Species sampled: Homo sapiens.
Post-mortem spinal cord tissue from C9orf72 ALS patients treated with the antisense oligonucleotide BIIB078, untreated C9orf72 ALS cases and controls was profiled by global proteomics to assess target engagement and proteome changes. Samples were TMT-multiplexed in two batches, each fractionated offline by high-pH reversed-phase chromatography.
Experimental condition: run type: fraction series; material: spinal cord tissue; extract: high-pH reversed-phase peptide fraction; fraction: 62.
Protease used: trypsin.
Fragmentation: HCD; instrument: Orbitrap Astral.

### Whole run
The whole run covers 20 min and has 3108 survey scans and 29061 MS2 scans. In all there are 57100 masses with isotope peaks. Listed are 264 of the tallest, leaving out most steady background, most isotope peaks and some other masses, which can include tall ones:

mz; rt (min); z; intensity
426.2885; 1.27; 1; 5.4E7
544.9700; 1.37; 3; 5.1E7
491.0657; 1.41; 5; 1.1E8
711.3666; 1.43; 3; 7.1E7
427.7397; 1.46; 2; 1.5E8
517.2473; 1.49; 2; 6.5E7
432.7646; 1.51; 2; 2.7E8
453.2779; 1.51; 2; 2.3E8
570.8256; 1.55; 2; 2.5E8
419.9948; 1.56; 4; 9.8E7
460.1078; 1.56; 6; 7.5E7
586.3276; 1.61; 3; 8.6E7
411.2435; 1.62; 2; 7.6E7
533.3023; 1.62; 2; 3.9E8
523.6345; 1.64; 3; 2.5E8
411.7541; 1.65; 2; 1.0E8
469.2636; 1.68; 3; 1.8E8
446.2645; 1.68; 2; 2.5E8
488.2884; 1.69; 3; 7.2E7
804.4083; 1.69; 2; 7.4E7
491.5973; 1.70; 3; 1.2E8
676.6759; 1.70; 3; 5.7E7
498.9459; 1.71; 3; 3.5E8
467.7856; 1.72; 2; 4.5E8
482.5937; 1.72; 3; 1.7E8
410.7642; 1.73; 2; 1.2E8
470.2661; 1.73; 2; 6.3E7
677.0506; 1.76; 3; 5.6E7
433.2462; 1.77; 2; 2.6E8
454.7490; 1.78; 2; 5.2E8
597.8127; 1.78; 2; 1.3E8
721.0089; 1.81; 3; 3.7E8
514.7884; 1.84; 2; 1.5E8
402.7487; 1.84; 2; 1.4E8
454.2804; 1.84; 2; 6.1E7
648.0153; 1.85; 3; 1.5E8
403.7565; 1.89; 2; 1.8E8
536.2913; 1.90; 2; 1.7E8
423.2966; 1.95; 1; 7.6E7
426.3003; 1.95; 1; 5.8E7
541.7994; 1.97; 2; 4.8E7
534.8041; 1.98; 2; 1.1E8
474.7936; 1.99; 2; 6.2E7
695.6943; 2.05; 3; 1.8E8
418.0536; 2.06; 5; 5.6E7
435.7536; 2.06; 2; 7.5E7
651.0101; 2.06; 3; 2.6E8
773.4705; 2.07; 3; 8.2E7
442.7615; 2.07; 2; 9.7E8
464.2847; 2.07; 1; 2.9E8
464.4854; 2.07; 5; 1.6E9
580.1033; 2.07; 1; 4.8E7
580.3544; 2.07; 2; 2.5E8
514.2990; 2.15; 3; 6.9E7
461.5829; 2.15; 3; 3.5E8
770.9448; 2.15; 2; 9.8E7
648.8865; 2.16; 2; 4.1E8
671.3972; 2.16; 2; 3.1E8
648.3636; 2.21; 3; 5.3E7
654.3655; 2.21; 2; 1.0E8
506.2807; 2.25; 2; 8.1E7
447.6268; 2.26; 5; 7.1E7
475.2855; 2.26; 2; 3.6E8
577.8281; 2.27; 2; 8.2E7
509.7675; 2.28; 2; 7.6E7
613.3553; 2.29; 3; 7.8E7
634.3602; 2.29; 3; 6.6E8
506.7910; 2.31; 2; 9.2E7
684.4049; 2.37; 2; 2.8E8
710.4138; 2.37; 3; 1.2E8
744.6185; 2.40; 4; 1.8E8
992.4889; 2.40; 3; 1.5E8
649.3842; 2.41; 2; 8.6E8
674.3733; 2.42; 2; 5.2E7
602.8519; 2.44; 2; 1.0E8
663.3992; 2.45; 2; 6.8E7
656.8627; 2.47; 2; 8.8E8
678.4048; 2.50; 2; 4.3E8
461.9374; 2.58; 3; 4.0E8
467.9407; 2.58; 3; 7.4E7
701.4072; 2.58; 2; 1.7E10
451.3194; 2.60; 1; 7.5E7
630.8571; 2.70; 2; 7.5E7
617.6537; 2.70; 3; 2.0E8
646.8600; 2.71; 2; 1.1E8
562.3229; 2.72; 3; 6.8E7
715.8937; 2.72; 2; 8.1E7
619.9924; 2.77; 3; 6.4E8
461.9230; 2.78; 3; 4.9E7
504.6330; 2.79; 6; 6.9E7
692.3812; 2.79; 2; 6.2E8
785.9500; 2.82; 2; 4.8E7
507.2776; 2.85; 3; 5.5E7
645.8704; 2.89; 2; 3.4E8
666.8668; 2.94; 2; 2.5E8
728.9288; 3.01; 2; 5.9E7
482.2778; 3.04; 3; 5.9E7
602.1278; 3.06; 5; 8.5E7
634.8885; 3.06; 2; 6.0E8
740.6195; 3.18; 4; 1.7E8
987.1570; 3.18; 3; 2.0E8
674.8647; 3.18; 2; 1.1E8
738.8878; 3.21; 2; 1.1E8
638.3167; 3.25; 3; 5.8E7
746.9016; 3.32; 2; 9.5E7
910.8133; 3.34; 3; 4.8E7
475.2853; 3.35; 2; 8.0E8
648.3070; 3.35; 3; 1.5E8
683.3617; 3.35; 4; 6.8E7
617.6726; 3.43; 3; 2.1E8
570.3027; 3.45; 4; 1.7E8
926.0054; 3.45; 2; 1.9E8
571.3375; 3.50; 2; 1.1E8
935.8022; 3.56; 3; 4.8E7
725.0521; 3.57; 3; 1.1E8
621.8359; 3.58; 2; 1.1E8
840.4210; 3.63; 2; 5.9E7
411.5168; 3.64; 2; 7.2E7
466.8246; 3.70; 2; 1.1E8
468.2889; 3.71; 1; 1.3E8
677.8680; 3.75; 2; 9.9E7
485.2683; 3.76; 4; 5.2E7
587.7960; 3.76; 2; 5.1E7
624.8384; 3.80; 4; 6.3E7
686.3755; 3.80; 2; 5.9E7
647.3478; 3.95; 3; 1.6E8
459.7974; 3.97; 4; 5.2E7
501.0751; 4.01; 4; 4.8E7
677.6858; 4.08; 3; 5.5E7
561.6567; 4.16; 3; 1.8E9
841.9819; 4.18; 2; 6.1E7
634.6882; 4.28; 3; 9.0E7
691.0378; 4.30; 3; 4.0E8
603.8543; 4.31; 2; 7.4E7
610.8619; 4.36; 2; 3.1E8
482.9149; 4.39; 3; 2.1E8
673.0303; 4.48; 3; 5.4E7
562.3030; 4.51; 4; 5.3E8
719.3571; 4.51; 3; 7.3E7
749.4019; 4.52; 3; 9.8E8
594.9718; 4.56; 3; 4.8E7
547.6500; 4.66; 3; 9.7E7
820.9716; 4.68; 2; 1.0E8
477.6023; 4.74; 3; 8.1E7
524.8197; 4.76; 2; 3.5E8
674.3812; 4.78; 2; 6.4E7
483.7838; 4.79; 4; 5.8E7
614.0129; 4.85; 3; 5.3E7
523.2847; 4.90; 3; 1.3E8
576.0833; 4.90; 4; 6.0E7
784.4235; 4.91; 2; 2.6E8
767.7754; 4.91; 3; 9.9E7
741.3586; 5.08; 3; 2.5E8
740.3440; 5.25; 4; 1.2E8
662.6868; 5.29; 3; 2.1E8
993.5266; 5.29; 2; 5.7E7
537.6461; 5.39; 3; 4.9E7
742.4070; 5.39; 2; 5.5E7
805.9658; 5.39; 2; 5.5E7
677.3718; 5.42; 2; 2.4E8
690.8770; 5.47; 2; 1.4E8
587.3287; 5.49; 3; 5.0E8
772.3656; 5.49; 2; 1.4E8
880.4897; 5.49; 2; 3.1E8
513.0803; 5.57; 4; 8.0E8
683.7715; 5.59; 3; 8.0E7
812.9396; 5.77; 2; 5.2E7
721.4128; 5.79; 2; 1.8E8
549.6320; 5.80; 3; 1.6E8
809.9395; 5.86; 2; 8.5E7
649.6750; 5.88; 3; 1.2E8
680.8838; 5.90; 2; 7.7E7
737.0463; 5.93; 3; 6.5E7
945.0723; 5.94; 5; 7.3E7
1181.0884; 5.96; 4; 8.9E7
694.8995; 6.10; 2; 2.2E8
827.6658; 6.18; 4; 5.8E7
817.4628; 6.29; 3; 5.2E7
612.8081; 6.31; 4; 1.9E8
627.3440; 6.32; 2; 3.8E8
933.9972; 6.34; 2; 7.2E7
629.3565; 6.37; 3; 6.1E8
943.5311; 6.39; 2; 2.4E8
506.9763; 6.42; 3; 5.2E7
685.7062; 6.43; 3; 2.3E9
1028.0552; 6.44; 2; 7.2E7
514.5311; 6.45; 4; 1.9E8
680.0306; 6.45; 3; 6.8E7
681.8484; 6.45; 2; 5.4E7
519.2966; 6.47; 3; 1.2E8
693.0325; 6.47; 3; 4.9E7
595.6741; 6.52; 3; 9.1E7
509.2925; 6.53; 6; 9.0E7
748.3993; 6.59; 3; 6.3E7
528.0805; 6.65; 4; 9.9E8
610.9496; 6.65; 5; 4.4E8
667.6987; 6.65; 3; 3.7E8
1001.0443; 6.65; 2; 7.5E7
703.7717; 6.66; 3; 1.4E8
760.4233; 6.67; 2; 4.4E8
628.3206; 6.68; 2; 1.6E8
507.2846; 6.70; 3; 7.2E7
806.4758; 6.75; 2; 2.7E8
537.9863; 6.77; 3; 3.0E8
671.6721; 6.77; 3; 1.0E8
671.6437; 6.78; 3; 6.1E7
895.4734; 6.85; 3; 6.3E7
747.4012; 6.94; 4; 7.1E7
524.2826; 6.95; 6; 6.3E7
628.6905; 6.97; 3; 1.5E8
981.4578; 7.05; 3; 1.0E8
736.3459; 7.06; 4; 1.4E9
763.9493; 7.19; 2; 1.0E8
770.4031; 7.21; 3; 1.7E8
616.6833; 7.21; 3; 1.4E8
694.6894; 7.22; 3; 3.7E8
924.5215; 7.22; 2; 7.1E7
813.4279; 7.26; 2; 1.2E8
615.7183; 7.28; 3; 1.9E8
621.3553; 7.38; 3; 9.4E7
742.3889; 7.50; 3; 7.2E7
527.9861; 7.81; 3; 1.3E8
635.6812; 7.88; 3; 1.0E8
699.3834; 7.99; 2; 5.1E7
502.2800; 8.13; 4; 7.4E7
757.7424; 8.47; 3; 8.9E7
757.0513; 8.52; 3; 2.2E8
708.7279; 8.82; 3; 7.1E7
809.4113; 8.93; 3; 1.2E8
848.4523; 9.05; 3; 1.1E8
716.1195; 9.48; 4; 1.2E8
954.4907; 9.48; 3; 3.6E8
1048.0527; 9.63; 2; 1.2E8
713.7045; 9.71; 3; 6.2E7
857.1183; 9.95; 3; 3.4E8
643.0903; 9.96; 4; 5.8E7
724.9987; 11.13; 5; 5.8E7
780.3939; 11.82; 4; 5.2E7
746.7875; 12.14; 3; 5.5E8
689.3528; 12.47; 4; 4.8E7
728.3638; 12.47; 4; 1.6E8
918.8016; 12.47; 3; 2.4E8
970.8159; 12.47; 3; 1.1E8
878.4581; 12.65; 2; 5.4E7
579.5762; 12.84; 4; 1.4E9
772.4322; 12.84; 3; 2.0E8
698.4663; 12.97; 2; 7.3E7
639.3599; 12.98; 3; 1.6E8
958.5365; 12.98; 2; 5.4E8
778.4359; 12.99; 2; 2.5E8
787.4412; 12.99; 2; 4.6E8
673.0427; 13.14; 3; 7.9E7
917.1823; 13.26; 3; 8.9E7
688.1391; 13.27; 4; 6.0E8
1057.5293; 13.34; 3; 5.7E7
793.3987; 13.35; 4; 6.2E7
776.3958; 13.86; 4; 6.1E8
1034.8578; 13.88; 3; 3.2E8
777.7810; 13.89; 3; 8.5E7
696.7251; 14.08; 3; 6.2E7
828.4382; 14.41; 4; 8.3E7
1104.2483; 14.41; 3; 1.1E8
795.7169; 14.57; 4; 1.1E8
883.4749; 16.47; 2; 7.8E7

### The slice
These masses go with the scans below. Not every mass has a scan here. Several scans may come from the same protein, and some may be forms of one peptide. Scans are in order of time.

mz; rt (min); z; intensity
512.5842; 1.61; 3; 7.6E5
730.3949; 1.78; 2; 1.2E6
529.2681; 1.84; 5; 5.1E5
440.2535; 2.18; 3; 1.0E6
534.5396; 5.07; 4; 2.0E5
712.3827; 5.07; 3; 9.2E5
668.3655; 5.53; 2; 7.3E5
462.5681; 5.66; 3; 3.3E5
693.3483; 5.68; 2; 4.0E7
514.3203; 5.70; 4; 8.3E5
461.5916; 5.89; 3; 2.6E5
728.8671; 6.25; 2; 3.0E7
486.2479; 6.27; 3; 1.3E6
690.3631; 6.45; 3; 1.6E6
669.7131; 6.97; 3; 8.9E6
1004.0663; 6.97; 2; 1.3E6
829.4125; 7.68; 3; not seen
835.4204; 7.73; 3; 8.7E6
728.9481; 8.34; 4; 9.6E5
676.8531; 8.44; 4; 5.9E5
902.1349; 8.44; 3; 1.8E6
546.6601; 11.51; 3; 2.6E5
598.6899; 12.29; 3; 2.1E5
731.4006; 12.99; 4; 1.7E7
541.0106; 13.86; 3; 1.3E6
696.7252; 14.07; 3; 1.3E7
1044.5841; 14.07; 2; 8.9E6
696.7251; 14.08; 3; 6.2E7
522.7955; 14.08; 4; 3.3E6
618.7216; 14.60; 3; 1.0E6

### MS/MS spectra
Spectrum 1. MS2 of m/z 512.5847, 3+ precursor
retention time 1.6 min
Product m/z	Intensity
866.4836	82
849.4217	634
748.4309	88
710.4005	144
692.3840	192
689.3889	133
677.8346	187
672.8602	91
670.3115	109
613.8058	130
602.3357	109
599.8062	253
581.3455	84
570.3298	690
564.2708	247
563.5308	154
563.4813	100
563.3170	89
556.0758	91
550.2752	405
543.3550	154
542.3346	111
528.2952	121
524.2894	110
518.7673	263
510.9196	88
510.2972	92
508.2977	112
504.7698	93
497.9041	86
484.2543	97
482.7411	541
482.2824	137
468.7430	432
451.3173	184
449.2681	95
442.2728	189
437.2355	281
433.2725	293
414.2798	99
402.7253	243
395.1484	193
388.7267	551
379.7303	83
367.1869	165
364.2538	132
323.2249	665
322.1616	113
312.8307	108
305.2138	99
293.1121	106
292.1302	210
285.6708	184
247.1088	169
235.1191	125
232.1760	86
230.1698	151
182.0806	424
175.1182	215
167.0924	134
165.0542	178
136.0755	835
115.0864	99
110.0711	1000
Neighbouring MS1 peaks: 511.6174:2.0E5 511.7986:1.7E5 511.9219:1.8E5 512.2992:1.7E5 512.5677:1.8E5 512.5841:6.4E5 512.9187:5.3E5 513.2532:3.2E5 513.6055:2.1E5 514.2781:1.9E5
Peptide matches:
1. [+304.2071]-QHPHC[+57.0215]YVQY (99%)
Ions assigned: 110.0711: Imm-H; 136.0755: Imm-Y; 182.0806: y1; 285.6708: b2++; 292.1302: y2-H2O; 293.1121: y2-NH3; 305.2138: whole tag; 395.1484: int. PHC[+57.0215]; 402.7253: b4++; 433.2725: b1; 482.7411: b5++; 542.3346: a2; 564.2708: b6++; 570.3298: b2; 613.8058: b7++; 677.8346: b8++

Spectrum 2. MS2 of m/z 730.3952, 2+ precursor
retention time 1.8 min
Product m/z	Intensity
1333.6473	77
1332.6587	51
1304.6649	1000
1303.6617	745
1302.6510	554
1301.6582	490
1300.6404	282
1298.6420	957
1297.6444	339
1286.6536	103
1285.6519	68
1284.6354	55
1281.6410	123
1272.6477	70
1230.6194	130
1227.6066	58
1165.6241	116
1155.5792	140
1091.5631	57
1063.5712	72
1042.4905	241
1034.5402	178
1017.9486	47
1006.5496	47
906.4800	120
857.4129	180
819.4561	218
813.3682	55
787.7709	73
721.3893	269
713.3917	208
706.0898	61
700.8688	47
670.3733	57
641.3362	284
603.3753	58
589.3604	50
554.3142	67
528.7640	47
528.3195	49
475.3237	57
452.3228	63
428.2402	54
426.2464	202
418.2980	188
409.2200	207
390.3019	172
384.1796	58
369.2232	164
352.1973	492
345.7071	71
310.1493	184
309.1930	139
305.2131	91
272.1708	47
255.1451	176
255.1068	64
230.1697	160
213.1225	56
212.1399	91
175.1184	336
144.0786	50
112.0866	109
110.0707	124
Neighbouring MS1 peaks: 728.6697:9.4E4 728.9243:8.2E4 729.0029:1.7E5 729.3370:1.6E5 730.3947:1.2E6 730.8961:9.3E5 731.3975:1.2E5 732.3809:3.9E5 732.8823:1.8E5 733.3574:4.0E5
Peptide matches:
1. [+304.2071]-LGQSESQGPPR (99%)
Ions assigned: 112.0866: Imm-R-NH3; 175.1184: y1; 255.1451: y2-NH3; 272.1708: y2; 305.2131: whole tag; 352.1973: y3-NH3; 369.2232: y3; 390.3019: a1; 409.2200: y4-NH3; 418.2980: b1; 426.2464: y4; 475.3237: b2; 603.3753: b3; 641.3362: y6; 721.3893: prec-H2O++; 819.4561: b5; 857.4129: y8; 906.4800: b6; 1006.5496: a7; 1034.5402: b7; 1042.4905: y10; 1063.5712: a8; 1091.5631: b8; 1285.6519: b10; 1286.6536: b10 isotope

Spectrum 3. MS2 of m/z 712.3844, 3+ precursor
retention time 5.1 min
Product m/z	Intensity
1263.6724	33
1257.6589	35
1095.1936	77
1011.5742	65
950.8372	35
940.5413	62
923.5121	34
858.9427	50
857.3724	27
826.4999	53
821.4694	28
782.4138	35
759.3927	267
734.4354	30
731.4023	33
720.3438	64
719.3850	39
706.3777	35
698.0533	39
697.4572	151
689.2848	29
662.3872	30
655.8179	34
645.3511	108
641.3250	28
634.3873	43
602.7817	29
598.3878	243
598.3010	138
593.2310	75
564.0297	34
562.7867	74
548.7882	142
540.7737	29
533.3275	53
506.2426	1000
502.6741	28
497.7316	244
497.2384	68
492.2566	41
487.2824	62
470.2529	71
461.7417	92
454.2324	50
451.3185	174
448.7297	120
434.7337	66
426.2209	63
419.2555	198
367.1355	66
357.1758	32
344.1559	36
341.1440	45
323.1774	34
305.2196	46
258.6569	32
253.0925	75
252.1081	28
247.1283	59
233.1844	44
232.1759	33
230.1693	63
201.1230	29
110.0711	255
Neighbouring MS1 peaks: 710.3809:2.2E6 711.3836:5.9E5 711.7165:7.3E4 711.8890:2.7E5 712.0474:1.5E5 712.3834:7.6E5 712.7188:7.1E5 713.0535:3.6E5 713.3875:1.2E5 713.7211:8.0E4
Peptide matches:
1. [+304.2071]-NPENHDIANEVFK[+304.2071] (99%)
Ions assigned: 110.0711: Imm-H; 252.1081: int. NH; 253.0925: int. HD; 341.1440: int. PEN; 367.1355: int. NHD; 419.2555: b1; 448.7297: b5++; 451.3185: y1; 497.2384: b6-H2O++; 497.7316: b6-NH3++; 506.2426: b6++; 562.7867: b7++; 593.2310: int. PENHD; 598.3010: b8++; 598.3878: y2; 645.3511: b3; 697.4572: y3; 706.3777: prec-H2O+++; 731.4023: a4; 759.3927: b4; 826.4999: y4; 858.9427: y12++; 923.5121: y5-NH3; 940.5413: y5; 1011.5742: y6

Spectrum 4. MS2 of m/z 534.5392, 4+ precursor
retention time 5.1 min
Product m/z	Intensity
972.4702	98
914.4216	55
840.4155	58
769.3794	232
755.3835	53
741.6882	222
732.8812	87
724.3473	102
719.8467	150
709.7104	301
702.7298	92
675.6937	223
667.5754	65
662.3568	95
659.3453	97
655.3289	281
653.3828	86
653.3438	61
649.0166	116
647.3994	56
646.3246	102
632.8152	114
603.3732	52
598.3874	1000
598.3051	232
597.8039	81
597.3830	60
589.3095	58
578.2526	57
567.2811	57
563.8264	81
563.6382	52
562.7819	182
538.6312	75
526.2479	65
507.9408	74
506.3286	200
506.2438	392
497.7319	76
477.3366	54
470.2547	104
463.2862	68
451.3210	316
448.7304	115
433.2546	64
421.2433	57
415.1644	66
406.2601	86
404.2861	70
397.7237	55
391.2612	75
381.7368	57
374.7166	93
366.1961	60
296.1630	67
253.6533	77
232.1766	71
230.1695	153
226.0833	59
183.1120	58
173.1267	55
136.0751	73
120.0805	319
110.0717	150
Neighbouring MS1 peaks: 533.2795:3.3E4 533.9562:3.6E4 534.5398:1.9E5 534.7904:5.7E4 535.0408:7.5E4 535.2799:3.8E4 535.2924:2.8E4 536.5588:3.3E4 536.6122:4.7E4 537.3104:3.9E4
Same neutral mass as scan 3, in a different charge state and at about the same time. Shared peaks include that scan's b5++, b6++, b7++, b8++, y1 and y2.
Peptide matches:
1. [+304.2071]-NPENHDIANEVFK[+304.2071] (99%)
Ions assigned: 110.0717: Imm-H; 120.0805: Imm-F; 391.2612: a1; 448.7304: b5++; 451.3210: y1; 497.7319: b6-NH3++; 506.2438: b6++; 562.7819: b7++; 598.3051: b8++; 598.3874: y2; 646.3246: b9-H2O++; 655.3289: b9++; 719.8467: b10++; 769.3794: b11++

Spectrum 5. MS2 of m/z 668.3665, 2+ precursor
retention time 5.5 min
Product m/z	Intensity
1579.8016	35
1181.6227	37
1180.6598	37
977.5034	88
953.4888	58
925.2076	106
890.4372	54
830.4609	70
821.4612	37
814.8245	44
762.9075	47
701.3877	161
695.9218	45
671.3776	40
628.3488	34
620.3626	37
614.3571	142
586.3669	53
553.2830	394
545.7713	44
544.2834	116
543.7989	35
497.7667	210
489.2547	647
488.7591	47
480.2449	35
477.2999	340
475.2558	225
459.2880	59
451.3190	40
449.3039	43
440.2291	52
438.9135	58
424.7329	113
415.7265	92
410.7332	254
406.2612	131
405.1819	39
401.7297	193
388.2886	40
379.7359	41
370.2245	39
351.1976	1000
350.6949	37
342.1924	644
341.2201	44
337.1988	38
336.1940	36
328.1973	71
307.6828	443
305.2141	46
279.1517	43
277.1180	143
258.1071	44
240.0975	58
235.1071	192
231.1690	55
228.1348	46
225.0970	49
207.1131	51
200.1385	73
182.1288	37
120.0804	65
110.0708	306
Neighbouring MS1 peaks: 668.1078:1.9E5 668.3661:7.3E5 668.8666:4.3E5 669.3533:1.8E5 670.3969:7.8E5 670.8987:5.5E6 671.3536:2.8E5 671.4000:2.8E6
Peptide matches:
1. [+304.2071]-TAHSFEQVL (99%)
Ions assigned: 110.0708: Imm-H; 120.0804: Imm-F; 200.1385: int. QV-CO; 207.1131: int. SF-CO; 225.0970: int. HS; 228.1348: int. QV; 231.1690: y2; 235.1071: int. SF; 240.0975: int. EQ-H2O; 258.1071: int. EQ; 277.1180: int. FE; 305.2141: whole tag; 341.2201: y3-H2O; 342.1924: b4-H2O++; 351.1976: b4++; 406.2612: b1; 415.7265: b5-H2O++; 424.7329: b5++; 449.3039: a2; 459.2880: b2-H2O; 477.2999: b2; 480.2449: b6-H2O++; 489.2547: b6++; 544.2834: b7-H2O++; 553.2830: b7++; 586.3669: a3; 614.3571: b3; 701.3877: b4; 977.5034: b6

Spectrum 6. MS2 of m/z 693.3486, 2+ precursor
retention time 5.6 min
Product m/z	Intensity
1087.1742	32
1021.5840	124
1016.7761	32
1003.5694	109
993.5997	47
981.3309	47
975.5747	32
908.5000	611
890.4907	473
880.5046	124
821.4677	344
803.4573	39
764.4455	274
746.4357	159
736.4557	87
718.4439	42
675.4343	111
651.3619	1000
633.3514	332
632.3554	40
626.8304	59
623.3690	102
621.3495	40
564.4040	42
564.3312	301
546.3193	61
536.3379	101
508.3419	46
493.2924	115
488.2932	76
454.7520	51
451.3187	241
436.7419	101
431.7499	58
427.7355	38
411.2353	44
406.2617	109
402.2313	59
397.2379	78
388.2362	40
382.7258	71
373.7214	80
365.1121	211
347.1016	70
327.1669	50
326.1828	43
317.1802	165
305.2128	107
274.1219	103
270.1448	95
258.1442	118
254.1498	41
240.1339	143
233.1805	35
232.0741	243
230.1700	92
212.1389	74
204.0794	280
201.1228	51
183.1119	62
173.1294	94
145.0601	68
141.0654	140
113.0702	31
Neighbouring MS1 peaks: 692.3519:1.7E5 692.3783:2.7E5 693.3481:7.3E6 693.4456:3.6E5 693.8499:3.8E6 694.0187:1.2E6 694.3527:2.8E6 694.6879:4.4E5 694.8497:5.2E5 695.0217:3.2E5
Peptide matches:
1. [+304.2071]-TSASIGSLC[+57.0215]AD (99%)
Ions assigned: 145.0601: int. GS; 173.1294: int. SI-CO; 183.1119: int. SI-H2O; 201.1228: int. SI; 204.0794: int. C[+57.0215]A-CO; 232.0741: int. C[+57.0215]A; 240.1339: int. SIG-H2O; 258.1442: int. SIG; 274.1219: int. LC[+57.0215]; 305.2128: whole tag; 347.1016: y3-H2O; 365.1121: y3; 406.2617: b1; 493.2924: b2; 536.3379: a3; 546.3193: b3-H2O; 564.3312: b3; 623.3690: a4; 633.3514: b4-H2O; 651.3619: b4; 736.4557: a5; 746.4357: b5-H2O; 764.4455: b5; 803.4573: b6-H2O; 821.4677: b6; 880.5046: a7; 890.4907: b7-H2O; 908.5000: b7; 1003.5694: b8-H2O; 1021.5840: b8

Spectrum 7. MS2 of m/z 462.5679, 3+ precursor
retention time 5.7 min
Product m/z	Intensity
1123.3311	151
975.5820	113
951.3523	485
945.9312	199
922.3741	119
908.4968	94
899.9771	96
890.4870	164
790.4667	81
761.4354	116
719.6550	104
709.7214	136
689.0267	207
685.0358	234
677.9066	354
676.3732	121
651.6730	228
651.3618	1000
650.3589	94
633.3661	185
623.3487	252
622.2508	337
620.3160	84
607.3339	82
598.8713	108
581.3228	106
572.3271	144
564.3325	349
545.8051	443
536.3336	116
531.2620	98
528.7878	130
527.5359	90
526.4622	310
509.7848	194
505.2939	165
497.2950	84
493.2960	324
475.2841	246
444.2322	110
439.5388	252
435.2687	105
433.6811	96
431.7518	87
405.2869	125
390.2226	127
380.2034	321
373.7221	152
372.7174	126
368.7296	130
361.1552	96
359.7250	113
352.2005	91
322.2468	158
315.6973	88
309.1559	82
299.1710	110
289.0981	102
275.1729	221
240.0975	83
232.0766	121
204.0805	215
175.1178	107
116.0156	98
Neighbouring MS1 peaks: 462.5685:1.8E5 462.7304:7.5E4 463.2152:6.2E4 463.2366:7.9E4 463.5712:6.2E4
Same neutral mass as scan 6, in a different charge state and at about the same time. Recurring here: that scan's b2, b3, b4 and b7.
Peptide matches:
1. [+304.2071]-TSASIGSLC[+57.0215]AD (98%)
Ions assigned: 361.1552: int. SLC[+57.0215]; 475.2841: b2-H2O; 493.2960: b2; 536.3336: a3; 564.3325: b3; 622.2508: y6; 651.3618: b4; 890.4870: b7-H2O; 908.4968: b7

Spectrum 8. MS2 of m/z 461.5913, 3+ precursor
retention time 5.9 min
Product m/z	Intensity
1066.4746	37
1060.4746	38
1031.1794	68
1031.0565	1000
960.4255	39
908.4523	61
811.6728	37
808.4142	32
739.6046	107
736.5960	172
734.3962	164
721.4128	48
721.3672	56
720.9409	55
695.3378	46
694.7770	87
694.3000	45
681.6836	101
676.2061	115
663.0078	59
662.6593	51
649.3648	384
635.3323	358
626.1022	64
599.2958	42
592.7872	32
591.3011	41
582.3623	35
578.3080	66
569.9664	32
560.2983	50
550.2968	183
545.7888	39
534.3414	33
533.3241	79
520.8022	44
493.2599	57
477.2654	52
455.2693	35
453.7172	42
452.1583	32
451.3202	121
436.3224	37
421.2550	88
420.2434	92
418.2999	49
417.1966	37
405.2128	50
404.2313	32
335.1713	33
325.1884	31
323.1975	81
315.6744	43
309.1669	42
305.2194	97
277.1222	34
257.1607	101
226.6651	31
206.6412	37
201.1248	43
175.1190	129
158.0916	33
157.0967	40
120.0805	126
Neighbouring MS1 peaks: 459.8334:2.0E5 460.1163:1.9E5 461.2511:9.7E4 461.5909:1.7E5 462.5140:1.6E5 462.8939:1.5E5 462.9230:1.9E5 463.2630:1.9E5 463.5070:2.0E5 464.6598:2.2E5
Peptide matches:
1. [+304.2071]-DGTGVVEFVR (99%)
Ions assigned: 120.0805: Imm-F; 158.0916: y1-NH3; 175.1190: y1; 257.1607: y2-NH3; 325.1884: y5++; 404.2313: y3-NH3; 420.2434: b1; 421.2550: y3; 477.2654: b2; 550.2968: y4; 560.2983: b3-H2O; 578.3080: b3; 635.3323: b4; 649.3648: y5; 734.3962: b5

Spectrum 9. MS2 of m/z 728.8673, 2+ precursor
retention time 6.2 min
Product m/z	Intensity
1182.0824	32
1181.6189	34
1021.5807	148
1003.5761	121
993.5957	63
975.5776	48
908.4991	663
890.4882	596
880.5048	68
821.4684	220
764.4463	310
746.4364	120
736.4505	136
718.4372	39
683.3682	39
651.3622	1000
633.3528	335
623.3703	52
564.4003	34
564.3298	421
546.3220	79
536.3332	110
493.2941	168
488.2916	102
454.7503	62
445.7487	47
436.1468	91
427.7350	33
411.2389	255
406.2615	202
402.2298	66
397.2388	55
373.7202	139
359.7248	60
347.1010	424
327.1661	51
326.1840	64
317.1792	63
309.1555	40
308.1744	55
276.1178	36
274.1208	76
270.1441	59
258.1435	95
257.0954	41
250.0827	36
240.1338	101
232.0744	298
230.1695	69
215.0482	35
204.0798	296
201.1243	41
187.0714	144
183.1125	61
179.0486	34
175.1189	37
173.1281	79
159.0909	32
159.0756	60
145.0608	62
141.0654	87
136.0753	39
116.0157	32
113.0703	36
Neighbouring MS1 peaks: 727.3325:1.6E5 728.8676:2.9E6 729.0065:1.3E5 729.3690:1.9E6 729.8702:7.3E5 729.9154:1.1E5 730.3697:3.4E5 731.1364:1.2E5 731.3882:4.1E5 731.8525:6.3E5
Relative to scan 6, the neutral mass is about 71.04 Da heavier. Shared peaks include scan 6's b1, b2, b3, b4, b5, b6, b7 and b8. Moved by the same mass: scan 6's y3 to 436.1468 (y4 here).
Peptide matches:
1. [+304.2071]-TSASIGSLC[+57.0215]ADA (99%)
Ions assigned: 141.0654: int. SA-H2O; 145.0608: int. GS; 159.0756: int. SA; 173.1281: int. SI-CO; 183.1125: int. SI-H2O; 187.0714: y2-H2O; 201.1243: int. SI; 204.0798: int. C[+57.0215]A-CO; 232.0744: int. C[+57.0215]A; 240.1338: int. SIG-H2O; 258.1435: int. SIG; 274.1208: int. LC[+57.0215]; 276.1178: y3; 347.1010: int. C[+57.0215]AD; 406.2615: b1; 436.1468: y4; 493.2941: b2; 536.3332: a3; 546.3220: b3-H2O; 564.3298: b3; 623.3703: a4; 633.3528: b4-H2O; 651.3622: b4; 736.4505: a5; 746.4364: b5-H2O; 764.4463: b5; 821.4684: b6; 880.5048: a7; 890.4882: b7-H2O; 908.4991: b7; 1003.5761: b8-H2O; 1021.5807: b8; 1181.6189: b9

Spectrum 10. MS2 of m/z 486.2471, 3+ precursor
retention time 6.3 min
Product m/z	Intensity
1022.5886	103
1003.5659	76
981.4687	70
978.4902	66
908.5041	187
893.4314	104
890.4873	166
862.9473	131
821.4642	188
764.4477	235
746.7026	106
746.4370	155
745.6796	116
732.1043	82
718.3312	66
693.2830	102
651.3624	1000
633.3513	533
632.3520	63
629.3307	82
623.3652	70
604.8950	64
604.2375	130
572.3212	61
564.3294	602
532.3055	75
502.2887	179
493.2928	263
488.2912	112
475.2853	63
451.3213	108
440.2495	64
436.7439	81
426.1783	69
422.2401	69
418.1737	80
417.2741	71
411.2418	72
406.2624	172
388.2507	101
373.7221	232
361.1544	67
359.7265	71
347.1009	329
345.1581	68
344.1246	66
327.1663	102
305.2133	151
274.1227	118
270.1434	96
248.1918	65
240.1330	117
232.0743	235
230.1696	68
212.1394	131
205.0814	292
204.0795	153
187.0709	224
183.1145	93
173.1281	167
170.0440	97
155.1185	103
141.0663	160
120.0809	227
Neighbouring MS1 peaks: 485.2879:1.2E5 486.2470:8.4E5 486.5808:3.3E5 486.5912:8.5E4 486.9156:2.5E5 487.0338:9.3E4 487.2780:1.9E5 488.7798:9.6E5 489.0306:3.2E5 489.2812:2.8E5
Same neutral mass as scan 9, at another charge and at about the same time. Recurring here: scan 9's b1, b2, b3, b4, b5, b6 and b7.
Peptide matches:
1. [+304.2071]-TSASIGSLC[+57.0215]ADA (99%)
Ions assigned: 187.0709: y2-H2O; 204.0795: int. C[+57.0215]A-CO; 205.0814: y2; 232.0743: int. C[+57.0215]A; 274.1227: int. LC[+57.0215]; 305.2133: whole tag; 345.1581: int. LC[+57.0215]A; 347.1009: int. C[+57.0215]AD; 361.1544: int. SLC[+57.0215]; 406.2624: b1; 418.1737: int. GSLC[+57.0215]; 475.2853: b2-H2O; 493.2928: b2; 564.3294: b3; 623.3652: a4; 633.3513: b4-H2O; 651.3624: b4; 693.2830: y7; 746.4370: b5-H2O; 764.4477: b5; 821.4642: b6; 890.4873: b7-H2O; 908.5041: b7; 1003.5659: b8-H2O

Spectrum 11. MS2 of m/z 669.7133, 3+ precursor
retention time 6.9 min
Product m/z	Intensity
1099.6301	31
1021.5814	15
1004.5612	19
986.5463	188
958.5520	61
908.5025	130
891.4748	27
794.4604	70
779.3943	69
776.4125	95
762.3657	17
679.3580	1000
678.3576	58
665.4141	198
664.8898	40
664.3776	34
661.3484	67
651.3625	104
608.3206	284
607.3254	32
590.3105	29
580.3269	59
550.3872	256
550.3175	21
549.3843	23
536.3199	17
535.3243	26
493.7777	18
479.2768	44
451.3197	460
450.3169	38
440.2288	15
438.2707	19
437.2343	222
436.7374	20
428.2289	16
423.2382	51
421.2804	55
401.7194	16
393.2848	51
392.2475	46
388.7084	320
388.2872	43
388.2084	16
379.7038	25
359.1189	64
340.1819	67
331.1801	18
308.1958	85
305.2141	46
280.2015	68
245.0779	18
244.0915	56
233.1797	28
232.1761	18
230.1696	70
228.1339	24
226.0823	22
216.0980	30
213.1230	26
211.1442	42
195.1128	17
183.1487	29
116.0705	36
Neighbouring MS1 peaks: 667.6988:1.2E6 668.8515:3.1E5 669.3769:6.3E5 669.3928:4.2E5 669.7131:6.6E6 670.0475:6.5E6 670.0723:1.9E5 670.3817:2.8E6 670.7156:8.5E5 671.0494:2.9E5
Peptide matches:
1. [+304.2071]-SSEAPPLINEDVK[+304.2071] (99%)
Ions assigned: 183.1487: int. PL-CO; 195.1128: int. PP; 211.1442: int. PL; 216.0980: int. NE-CO; 226.0823: int. NE-H2O; 228.1339: int. IN; 244.0915: int. NE; 245.0779: int. ED; 305.2141: whole tag; 308.1958: int. PPL; 359.1189: int. NED; 392.2475: b1; 421.2804: int. PPLI; 438.2707: int. PLIN; 451.3197: y1; 479.2768: b2; 535.3243: int. PPLIN; 550.3872: y2; 580.3269: a3; 590.3105: b3-H2O; 608.3206: b3; 651.3625: a4; 661.3484: b4-H2O; 664.8898: y9++; 665.4141: y3; 679.3580: b4; 776.4125: b5; 794.4604: y4; 891.4748: y5-NH3; 908.5025: y5; 958.5520: a7; 986.5463: b7; 1004.5612: y6-NH3; 1021.5814: y6; 1099.6301: b8

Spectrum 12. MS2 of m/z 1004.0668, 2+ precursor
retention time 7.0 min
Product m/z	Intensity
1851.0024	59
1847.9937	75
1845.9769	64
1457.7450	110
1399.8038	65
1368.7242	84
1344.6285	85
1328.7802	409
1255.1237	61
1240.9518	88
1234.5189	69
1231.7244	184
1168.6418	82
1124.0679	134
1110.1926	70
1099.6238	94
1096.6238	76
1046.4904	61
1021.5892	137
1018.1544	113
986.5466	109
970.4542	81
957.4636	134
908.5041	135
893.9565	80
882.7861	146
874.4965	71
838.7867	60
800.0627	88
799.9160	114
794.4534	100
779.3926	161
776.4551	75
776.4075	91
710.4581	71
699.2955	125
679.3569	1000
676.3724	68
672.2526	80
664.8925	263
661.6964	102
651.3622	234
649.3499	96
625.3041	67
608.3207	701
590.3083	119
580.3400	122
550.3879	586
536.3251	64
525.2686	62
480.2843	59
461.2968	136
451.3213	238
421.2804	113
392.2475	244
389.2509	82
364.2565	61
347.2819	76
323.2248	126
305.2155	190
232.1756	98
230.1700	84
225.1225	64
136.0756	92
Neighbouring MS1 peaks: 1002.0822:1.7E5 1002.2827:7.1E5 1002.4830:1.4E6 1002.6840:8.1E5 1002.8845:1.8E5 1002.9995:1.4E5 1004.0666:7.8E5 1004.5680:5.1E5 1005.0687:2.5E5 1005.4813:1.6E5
The same neutral mass as scan 11, at another charge and at about the same time. Recurring here: that scan's b7, b8, y1, y2, y4, y5, y6 and y9++.
Peptide matches:
1. [+304.2071]-SSEAPPLINEDVK[+304.2071] (99%)
Ions assigned: 305.2155: whole tag; 364.2565: a1; 392.2475: b1; 421.2804: int. PPLI; 451.3213: y1; 550.3879: y2; 590.3083: b3-H2O; 608.3207: b3; 651.3622: a4; 664.8925: y9++; 679.3569: b4; 776.4075: b5; 776.4551: y4-H2O; 794.4534: y4; 908.5041: y5; 986.5466: b7; 1021.5892: y6; 1099.6238: b8; 1231.7244: y8; 1328.7802: y9; 1399.8038: y10; 1457.7450: b11

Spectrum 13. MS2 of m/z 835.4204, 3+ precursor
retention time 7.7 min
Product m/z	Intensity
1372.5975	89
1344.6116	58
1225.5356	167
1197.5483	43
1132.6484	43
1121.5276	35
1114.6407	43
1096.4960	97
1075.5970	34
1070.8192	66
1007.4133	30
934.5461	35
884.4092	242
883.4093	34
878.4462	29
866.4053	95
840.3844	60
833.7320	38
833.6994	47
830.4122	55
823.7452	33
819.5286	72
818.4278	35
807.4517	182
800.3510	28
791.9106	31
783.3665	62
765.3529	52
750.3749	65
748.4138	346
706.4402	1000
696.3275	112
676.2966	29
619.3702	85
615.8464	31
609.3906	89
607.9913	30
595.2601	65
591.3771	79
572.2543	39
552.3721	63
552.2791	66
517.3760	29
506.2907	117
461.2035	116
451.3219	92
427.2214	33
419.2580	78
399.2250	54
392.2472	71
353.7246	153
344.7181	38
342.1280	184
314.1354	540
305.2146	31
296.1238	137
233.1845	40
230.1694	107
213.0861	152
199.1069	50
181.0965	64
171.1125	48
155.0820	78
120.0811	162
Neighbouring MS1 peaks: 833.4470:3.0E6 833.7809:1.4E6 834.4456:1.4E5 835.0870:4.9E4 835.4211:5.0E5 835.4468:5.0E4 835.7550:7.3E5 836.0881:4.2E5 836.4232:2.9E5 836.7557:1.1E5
Peptide matches:
1. [+304.2071]-SC[+57.0215]GSSTPDEFPTDIPGTK[+304.2071] (99%)
Ions assigned: 120.0811: Imm-F; 155.0820: int. PG; 171.1125: int. TP-CO; 181.0965: int. TP-H2O; 199.1069: int. TP; 213.0861: int. PD; 296.1238: int. TPD-H2O; 305.2146: whole tag; 314.1354: int. TPD; 342.1280: int. PDE; 344.7181: y4-H2O++; 353.7246: y4++; 392.2472: b1; 427.2214: int. PTDI; 451.3219: y1; 461.2035: int. FPTD; 552.2791: b2; 552.3721: y2; 591.3771: y3-H2O; 609.3906: y3; 696.3275: b4; 706.4402: y4; 765.3529: b5-H2O; 783.3665: b5; 819.5286: y5; 866.4053: b6-H2O; 884.4092: b6; 934.5461: y6; 1096.4960: b8; 1114.6407: y8-H2O; 1132.6484: y8; 1197.5483: a9; 1225.5356: b9; 1344.6116: a10; 1372.5975: b10

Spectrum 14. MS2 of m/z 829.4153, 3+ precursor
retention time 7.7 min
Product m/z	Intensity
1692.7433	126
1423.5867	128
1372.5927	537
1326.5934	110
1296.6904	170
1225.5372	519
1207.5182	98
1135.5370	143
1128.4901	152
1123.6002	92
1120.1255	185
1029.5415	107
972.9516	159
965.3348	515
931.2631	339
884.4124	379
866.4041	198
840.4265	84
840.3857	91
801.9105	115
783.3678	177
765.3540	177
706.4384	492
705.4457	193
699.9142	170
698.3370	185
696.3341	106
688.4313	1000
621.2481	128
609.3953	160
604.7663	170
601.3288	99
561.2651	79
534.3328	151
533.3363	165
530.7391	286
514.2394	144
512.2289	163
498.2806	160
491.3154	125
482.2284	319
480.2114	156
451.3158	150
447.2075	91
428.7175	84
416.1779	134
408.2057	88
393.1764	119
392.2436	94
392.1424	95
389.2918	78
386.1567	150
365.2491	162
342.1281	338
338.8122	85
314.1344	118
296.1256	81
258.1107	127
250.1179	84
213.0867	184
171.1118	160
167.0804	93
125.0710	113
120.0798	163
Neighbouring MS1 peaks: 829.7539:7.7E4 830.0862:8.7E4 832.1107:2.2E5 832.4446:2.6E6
Peptide matches: none found

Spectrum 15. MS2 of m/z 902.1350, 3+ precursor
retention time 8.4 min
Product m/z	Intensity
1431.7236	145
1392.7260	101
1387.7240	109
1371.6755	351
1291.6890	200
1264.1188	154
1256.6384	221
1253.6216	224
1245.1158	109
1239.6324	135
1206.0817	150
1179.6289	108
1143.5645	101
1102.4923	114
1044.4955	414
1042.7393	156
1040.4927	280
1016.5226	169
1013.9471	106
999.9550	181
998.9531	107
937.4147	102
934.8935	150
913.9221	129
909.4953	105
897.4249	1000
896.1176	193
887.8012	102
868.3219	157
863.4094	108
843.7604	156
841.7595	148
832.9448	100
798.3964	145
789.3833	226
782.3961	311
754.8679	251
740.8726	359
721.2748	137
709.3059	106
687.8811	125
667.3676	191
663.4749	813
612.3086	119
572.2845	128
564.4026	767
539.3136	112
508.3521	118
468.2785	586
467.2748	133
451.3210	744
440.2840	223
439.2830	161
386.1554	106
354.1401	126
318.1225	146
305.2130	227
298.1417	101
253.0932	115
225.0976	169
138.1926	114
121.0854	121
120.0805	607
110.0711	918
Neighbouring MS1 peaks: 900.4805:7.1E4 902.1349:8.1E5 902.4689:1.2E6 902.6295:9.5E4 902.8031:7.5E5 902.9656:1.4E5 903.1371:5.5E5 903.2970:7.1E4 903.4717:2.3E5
Peptide matches:
1. [+304.2071]-YAQDDFVLDHSEC[+57.0215]RVLK[+304.2071] as its M+1 isotope (90%)
Ions assigned: 110.0711: Imm-H; 120.0805: Imm-F; 121.0854: Imm-F isotope; 225.0976: int. HS; 253.0932: int. DH; 305.2130: whole tag; 354.1401: int. HSE; 440.2840: a1; 451.3210: y1; 468.2785: b1; 539.3136: b2; 564.4026: y2; 663.4749: y3; 667.3676: b3; 754.8679: b10++; 782.3961: b4; 789.3833: b11-H2O++; 798.3964: b11++; 896.1176: prec-NH3+++; 897.4249: b5; 1044.4955: b6; 1143.5645: b7; 1239.6324: b8-NH3; 1256.6384: b8; 1371.6755: b9

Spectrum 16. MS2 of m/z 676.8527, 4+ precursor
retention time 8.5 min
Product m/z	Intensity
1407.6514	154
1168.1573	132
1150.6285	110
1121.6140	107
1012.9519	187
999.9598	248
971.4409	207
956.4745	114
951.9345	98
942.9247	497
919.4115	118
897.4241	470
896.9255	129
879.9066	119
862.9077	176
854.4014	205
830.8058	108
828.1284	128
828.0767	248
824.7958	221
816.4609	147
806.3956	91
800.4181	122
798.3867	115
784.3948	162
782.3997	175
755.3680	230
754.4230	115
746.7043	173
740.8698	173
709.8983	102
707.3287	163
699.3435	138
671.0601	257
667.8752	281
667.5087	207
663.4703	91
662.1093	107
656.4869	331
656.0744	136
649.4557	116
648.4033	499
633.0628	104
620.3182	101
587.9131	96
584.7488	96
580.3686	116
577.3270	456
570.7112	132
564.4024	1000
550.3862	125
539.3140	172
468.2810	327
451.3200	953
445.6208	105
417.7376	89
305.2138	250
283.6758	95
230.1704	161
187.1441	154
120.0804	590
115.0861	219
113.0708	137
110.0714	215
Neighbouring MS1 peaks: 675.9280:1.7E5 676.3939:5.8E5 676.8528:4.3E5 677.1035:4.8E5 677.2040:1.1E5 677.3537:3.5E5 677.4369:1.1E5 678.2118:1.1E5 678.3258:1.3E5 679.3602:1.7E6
Peptide matches:
1. [+304.2071]-YAQDDFVLDHSEC[+57.0215]RVLK[+304.2071] as its M+1 isotope (90%)
Ions assigned: 110.0714: Imm-H; 120.0804: Imm-F; 305.2138: whole tag; 451.3200: y1; 468.2810: b1; 539.3140: b2; 564.4024: y2; 663.4703: y3; 782.3997: b4; 798.3867: b11++; 854.4014: b12-NH3++; 862.9077: b12++; 897.4241: b5; 942.9247: b13++

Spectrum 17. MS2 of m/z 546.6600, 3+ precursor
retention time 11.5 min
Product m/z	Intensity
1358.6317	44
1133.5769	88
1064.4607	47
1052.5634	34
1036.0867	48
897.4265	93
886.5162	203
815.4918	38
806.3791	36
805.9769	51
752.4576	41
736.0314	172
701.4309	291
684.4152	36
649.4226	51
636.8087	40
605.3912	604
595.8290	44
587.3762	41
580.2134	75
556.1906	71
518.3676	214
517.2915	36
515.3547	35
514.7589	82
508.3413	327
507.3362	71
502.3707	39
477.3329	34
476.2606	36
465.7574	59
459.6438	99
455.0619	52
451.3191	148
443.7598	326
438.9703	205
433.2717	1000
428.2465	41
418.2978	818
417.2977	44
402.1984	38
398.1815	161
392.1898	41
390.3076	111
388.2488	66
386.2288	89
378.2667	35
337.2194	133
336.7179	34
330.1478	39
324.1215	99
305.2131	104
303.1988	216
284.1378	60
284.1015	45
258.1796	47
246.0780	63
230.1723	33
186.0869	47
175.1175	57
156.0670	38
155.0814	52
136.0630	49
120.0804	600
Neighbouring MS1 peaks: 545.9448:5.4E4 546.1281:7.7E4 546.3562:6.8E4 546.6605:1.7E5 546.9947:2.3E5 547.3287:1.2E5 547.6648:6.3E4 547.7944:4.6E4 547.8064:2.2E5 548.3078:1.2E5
Peptide matches:
1. [+304.2071]-LPWNAFPGK[+304.2071] (80%)
2. [+304.2071]-IPWNAFPGK[+304.2071] (15%)
Ions assigned, assuming the first: 120.0804: Imm-F; 155.0814: int. PG; 186.0869: int. NA; 284.1378: int. PW; 303.1988: y3++; 305.2131: whole tag; 390.3076: a1; 398.1815: int. PWN; 418.2978: b1; 451.3191: y1; 508.3413: y2; 515.3547: b2; 605.3912: y3; 701.4309: b3; 752.4576: y4; 886.5162: b5

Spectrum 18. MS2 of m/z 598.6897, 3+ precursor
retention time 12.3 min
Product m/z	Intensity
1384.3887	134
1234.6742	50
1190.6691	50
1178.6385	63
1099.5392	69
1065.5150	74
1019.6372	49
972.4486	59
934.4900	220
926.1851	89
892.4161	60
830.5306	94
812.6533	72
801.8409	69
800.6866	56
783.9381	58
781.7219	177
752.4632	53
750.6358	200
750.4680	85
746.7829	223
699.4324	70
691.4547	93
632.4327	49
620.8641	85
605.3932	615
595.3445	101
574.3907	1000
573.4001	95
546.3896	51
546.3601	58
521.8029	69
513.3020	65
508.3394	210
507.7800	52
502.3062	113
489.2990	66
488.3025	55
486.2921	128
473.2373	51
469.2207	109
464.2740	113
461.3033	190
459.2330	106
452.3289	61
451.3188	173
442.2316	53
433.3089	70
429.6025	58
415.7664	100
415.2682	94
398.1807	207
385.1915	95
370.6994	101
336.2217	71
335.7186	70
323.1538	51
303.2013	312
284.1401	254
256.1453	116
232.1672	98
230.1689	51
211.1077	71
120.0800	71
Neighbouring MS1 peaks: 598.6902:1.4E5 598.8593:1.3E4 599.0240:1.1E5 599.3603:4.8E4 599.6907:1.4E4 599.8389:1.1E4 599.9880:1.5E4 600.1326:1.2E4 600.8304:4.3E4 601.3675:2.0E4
Peptide matches:
1. [+304.2071]-GVLPWNAFPGK[+304.2071] (99%)
Ions assigned: 120.0800: Imm-F; 303.2013: y3++; 398.1807: int. PWN; 433.3089: a2; 451.3188: y1; 461.3033: b2; 469.2207: int. PWNA; 508.3394: y2; 546.3896: a3; 574.3907: b3; 605.3932: y3; 752.4632: y4

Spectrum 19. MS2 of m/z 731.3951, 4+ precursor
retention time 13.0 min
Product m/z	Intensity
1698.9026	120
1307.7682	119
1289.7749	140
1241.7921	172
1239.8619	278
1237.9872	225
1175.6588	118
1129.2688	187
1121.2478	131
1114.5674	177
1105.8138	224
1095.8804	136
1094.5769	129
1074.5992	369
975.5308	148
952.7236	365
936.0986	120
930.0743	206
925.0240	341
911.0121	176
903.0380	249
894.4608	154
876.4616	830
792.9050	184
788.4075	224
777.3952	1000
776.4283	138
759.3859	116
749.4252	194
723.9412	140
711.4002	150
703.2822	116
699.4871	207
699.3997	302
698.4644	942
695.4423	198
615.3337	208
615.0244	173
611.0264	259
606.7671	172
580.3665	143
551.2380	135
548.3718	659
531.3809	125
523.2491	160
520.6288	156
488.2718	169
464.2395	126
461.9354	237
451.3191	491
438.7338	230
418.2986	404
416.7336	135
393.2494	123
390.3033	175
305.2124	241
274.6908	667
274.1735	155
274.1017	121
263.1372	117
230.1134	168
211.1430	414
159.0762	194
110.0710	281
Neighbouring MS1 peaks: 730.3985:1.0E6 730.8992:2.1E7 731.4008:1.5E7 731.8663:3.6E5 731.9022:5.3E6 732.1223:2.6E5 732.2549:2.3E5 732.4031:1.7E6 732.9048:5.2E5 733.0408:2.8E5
Peptide matches:
1. [+304.2071]-IEDDVVVTQDSPLILSADC[+57.0215]PK[+304.2071] (99%)
Ions assigned: 274.1017: int. SAD; 274.6908: y2++; 305.2124: whole tag; 390.3033: a1; 418.2986: b1; 438.7338: y5-H2O++; 451.3191: y1; 548.3718: y2; 759.3859: b4-H2O; 777.3952: b4; 876.4616: b5; 894.4608: y5; 975.5308: b6; 1074.5992: b7; 1094.5769: y7

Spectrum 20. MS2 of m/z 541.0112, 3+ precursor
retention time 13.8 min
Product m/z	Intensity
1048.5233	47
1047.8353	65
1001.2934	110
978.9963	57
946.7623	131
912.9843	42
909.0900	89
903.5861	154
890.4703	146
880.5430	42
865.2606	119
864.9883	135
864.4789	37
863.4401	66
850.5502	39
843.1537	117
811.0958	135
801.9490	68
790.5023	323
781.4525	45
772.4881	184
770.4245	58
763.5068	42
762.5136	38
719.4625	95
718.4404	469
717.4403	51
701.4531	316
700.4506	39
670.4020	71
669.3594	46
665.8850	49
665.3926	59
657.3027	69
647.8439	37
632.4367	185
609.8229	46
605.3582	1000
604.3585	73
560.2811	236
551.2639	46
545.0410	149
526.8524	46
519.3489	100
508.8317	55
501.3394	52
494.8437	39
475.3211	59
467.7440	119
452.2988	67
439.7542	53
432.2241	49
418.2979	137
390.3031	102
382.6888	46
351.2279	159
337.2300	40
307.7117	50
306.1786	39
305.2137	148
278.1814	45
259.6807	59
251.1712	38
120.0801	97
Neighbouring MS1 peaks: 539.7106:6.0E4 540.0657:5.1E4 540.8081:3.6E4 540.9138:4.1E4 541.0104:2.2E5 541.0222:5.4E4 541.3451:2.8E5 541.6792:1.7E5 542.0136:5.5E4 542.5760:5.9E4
Peptide matches: not identified

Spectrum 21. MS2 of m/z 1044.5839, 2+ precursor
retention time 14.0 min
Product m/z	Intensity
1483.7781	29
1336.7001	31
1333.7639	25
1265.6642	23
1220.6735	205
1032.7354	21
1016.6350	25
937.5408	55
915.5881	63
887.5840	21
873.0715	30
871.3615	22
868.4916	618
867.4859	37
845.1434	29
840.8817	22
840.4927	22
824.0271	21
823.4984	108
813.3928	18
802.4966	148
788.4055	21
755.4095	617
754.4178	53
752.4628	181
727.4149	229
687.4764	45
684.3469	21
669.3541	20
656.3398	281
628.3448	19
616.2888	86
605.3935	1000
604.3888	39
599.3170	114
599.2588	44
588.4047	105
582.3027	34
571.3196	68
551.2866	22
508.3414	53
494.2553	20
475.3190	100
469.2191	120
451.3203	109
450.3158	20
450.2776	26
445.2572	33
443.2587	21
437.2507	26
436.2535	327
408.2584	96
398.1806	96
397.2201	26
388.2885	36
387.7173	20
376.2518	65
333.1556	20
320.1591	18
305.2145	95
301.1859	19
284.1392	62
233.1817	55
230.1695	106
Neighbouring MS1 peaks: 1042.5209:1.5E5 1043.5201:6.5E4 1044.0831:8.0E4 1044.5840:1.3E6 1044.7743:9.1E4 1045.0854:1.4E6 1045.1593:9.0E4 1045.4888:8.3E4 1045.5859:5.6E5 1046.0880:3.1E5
Relative to scan 18, this peptide measures about 294.11 Da heavier. Recurring here: scan 18's y1, y2, y3 and y4. Moved by the same mass: scan 18's b2 to 755.4095 (b4 here), b3 to 868.4916 (b5 here).
Peptide matches:
1. [+304.2071]-MYGVLPWNAFPGK[+304.2071] (99%)
Ions assigned: 284.1392: int. PW; 305.2145: whole tag; 320.1591: int. YGV; 333.1556: int. NAF; 397.2201: int. LPW; 398.1806: int. PWN; 408.2584: a1; 436.2535: b1; 451.3203: y1; 469.2191: int. PWNA; 508.3414: y2; 571.3196: a2; 599.3170: b2; 605.3935: y3; 616.2888: int. PWNAF; 628.3448: a3; 656.3398: b3; 727.4149: a4; 752.4628: y4; 755.4095: b4; 823.4984: y5; 840.4927: a5; 868.4916: b5; 937.5408: y6; 1220.6735: y8; 1265.6642: b8; 1333.7639: y9; 1336.7001: b9; 1483.7781: b10

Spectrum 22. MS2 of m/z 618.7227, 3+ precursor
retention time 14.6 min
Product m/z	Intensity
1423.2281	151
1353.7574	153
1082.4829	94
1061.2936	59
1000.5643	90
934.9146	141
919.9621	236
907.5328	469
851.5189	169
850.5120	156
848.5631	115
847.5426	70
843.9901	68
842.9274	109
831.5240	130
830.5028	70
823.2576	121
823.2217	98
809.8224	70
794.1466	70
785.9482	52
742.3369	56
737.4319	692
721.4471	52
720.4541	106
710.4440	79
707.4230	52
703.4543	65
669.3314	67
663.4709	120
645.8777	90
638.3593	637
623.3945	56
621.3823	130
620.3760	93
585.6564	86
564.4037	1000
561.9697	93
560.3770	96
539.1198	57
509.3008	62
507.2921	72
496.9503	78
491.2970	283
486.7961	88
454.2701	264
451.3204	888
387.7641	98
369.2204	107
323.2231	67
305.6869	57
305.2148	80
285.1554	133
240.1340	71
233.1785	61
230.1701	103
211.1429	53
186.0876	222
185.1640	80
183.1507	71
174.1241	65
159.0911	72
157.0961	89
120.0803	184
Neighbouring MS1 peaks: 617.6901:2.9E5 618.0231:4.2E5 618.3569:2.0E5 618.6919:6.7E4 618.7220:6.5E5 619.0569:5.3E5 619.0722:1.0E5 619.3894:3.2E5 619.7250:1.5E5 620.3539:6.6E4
Peptide matches:
1. [+304.2071]-WFVLGVGQVIK[+304.2071] (99%)
Ions assigned: 120.0803: Imm-F; 157.0961: int. GV; 159.0911: Imm-W; 186.0876: int. GQ; 285.1554: int. VGQ; 305.2148: whole tag; 451.3204: y1; 491.2970: b1; 564.4037: y2; 638.3593: b2; 663.4709: y3; 737.4319: b3; 831.5240: y5-NH3; 848.5631: y5; 850.5120: b4; 851.5189: b4 isotope; 907.5328: b5

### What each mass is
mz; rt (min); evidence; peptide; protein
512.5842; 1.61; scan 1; [+304.2071]-QHPHC[+57.0215]YVQY; EXOC3
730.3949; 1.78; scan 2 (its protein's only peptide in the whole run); [+304.2071]-LGQSESQGPPR; PSMD9 (rests on one peptide)
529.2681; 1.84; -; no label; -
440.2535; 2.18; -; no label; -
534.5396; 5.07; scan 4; [+304.2071]-NPENHDIANEVFK[+304.2071]; SACS
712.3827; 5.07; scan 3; [+304.2071]-NPENHDIANEVFK[+304.2071]; SACS
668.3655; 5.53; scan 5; [+304.2071]-TAHSFEQVL; DCLK2 (or a close relative)
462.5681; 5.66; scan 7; [+304.2071]-TSASIGSLC[+57.0215]AD; PLP1
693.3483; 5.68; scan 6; [+304.2071]-TSASIGSLC[+57.0215]AD; PLP1
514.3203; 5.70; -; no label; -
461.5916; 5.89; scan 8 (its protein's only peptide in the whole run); [+304.2071]-DGTGVVEFVR; SRSF1 (rests on one peptide)
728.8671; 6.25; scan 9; [+304.2071]-TSASIGSLC[+57.0215]ADA; PLP1
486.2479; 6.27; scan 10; [+304.2071]-TSASIGSLC[+57.0215]ADA; PLP1
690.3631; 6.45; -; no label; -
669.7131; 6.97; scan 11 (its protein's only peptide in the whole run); [+304.2071]-SSEAPPLINEDVK[+304.2071]; RPN1 (rests on one peptide)
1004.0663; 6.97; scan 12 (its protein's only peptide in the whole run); [+304.2071]-SSEAPPLINEDVK[+304.2071]; RPN1 (rests on one peptide)
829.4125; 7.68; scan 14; no label; -
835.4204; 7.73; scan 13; [+304.2071]-SC[+57.0215]GSSTPDEFPTDIPGTK[+304.2071]; EIF2S3
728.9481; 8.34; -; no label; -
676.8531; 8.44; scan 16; [+304.2071]-YAQDDFVLDHSEC[+57.0215]RVLK[+304.2071] as its M+1 isotope; DCLK2
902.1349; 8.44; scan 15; [+304.2071]-YAQDDFVLDHSEC[+57.0215]RVLK[+304.2071] as its M+1 isotope; DCLK2
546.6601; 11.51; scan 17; [+304.2071]-LPWNAFPGK[+304.2071] (I or L uncertain); PLP1 (or a close relative)
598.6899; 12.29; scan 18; [+304.2071]-GVLPWNAFPGK[+304.2071]; PLP1
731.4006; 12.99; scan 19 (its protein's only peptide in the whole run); [+304.2071]-IEDDVVVTQDSPLILSADC[+57.0215]PK[+304.2071]; XPNPEP3 (rests on one peptide)
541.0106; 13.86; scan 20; no label; -
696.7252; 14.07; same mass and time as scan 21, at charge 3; [+304.2071]-MYGVLPWNAFPGK[+304.2071]; PLP1
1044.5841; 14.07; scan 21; [+304.2071]-MYGVLPWNAFPGK[+304.2071]; PLP1
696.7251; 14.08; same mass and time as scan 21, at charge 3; [+304.2071]-MYGVLPWNAFPGK[+304.2071]; PLP1
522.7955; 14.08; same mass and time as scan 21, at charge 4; [+304.2071]-MYGVLPWNAFPGK[+304.2071]; PLP1
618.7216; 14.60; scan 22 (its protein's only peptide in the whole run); [+304.2071]-WFVLGVGQVIK[+304.2071]; FKBP7 (rests on one peptide)

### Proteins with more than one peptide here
- Scans 5, 15 and 16: 2 peptides of Serine/threonine-protein kinase DCLK2 (DCLK2, Q8N568). These scans cover residues 220-228 and 276-292 of its 766 residues. 1 of the peptides could also come from a close relative.
- Scans 6, 7, 9, 10, 17, 18 and 21: 5 peptides of Myelin proteolipid protein (PLP1, P60201). These scans cover residues 193-204 and 206-218 of its 277 residues. 1 of the peptides could also come from a close relative.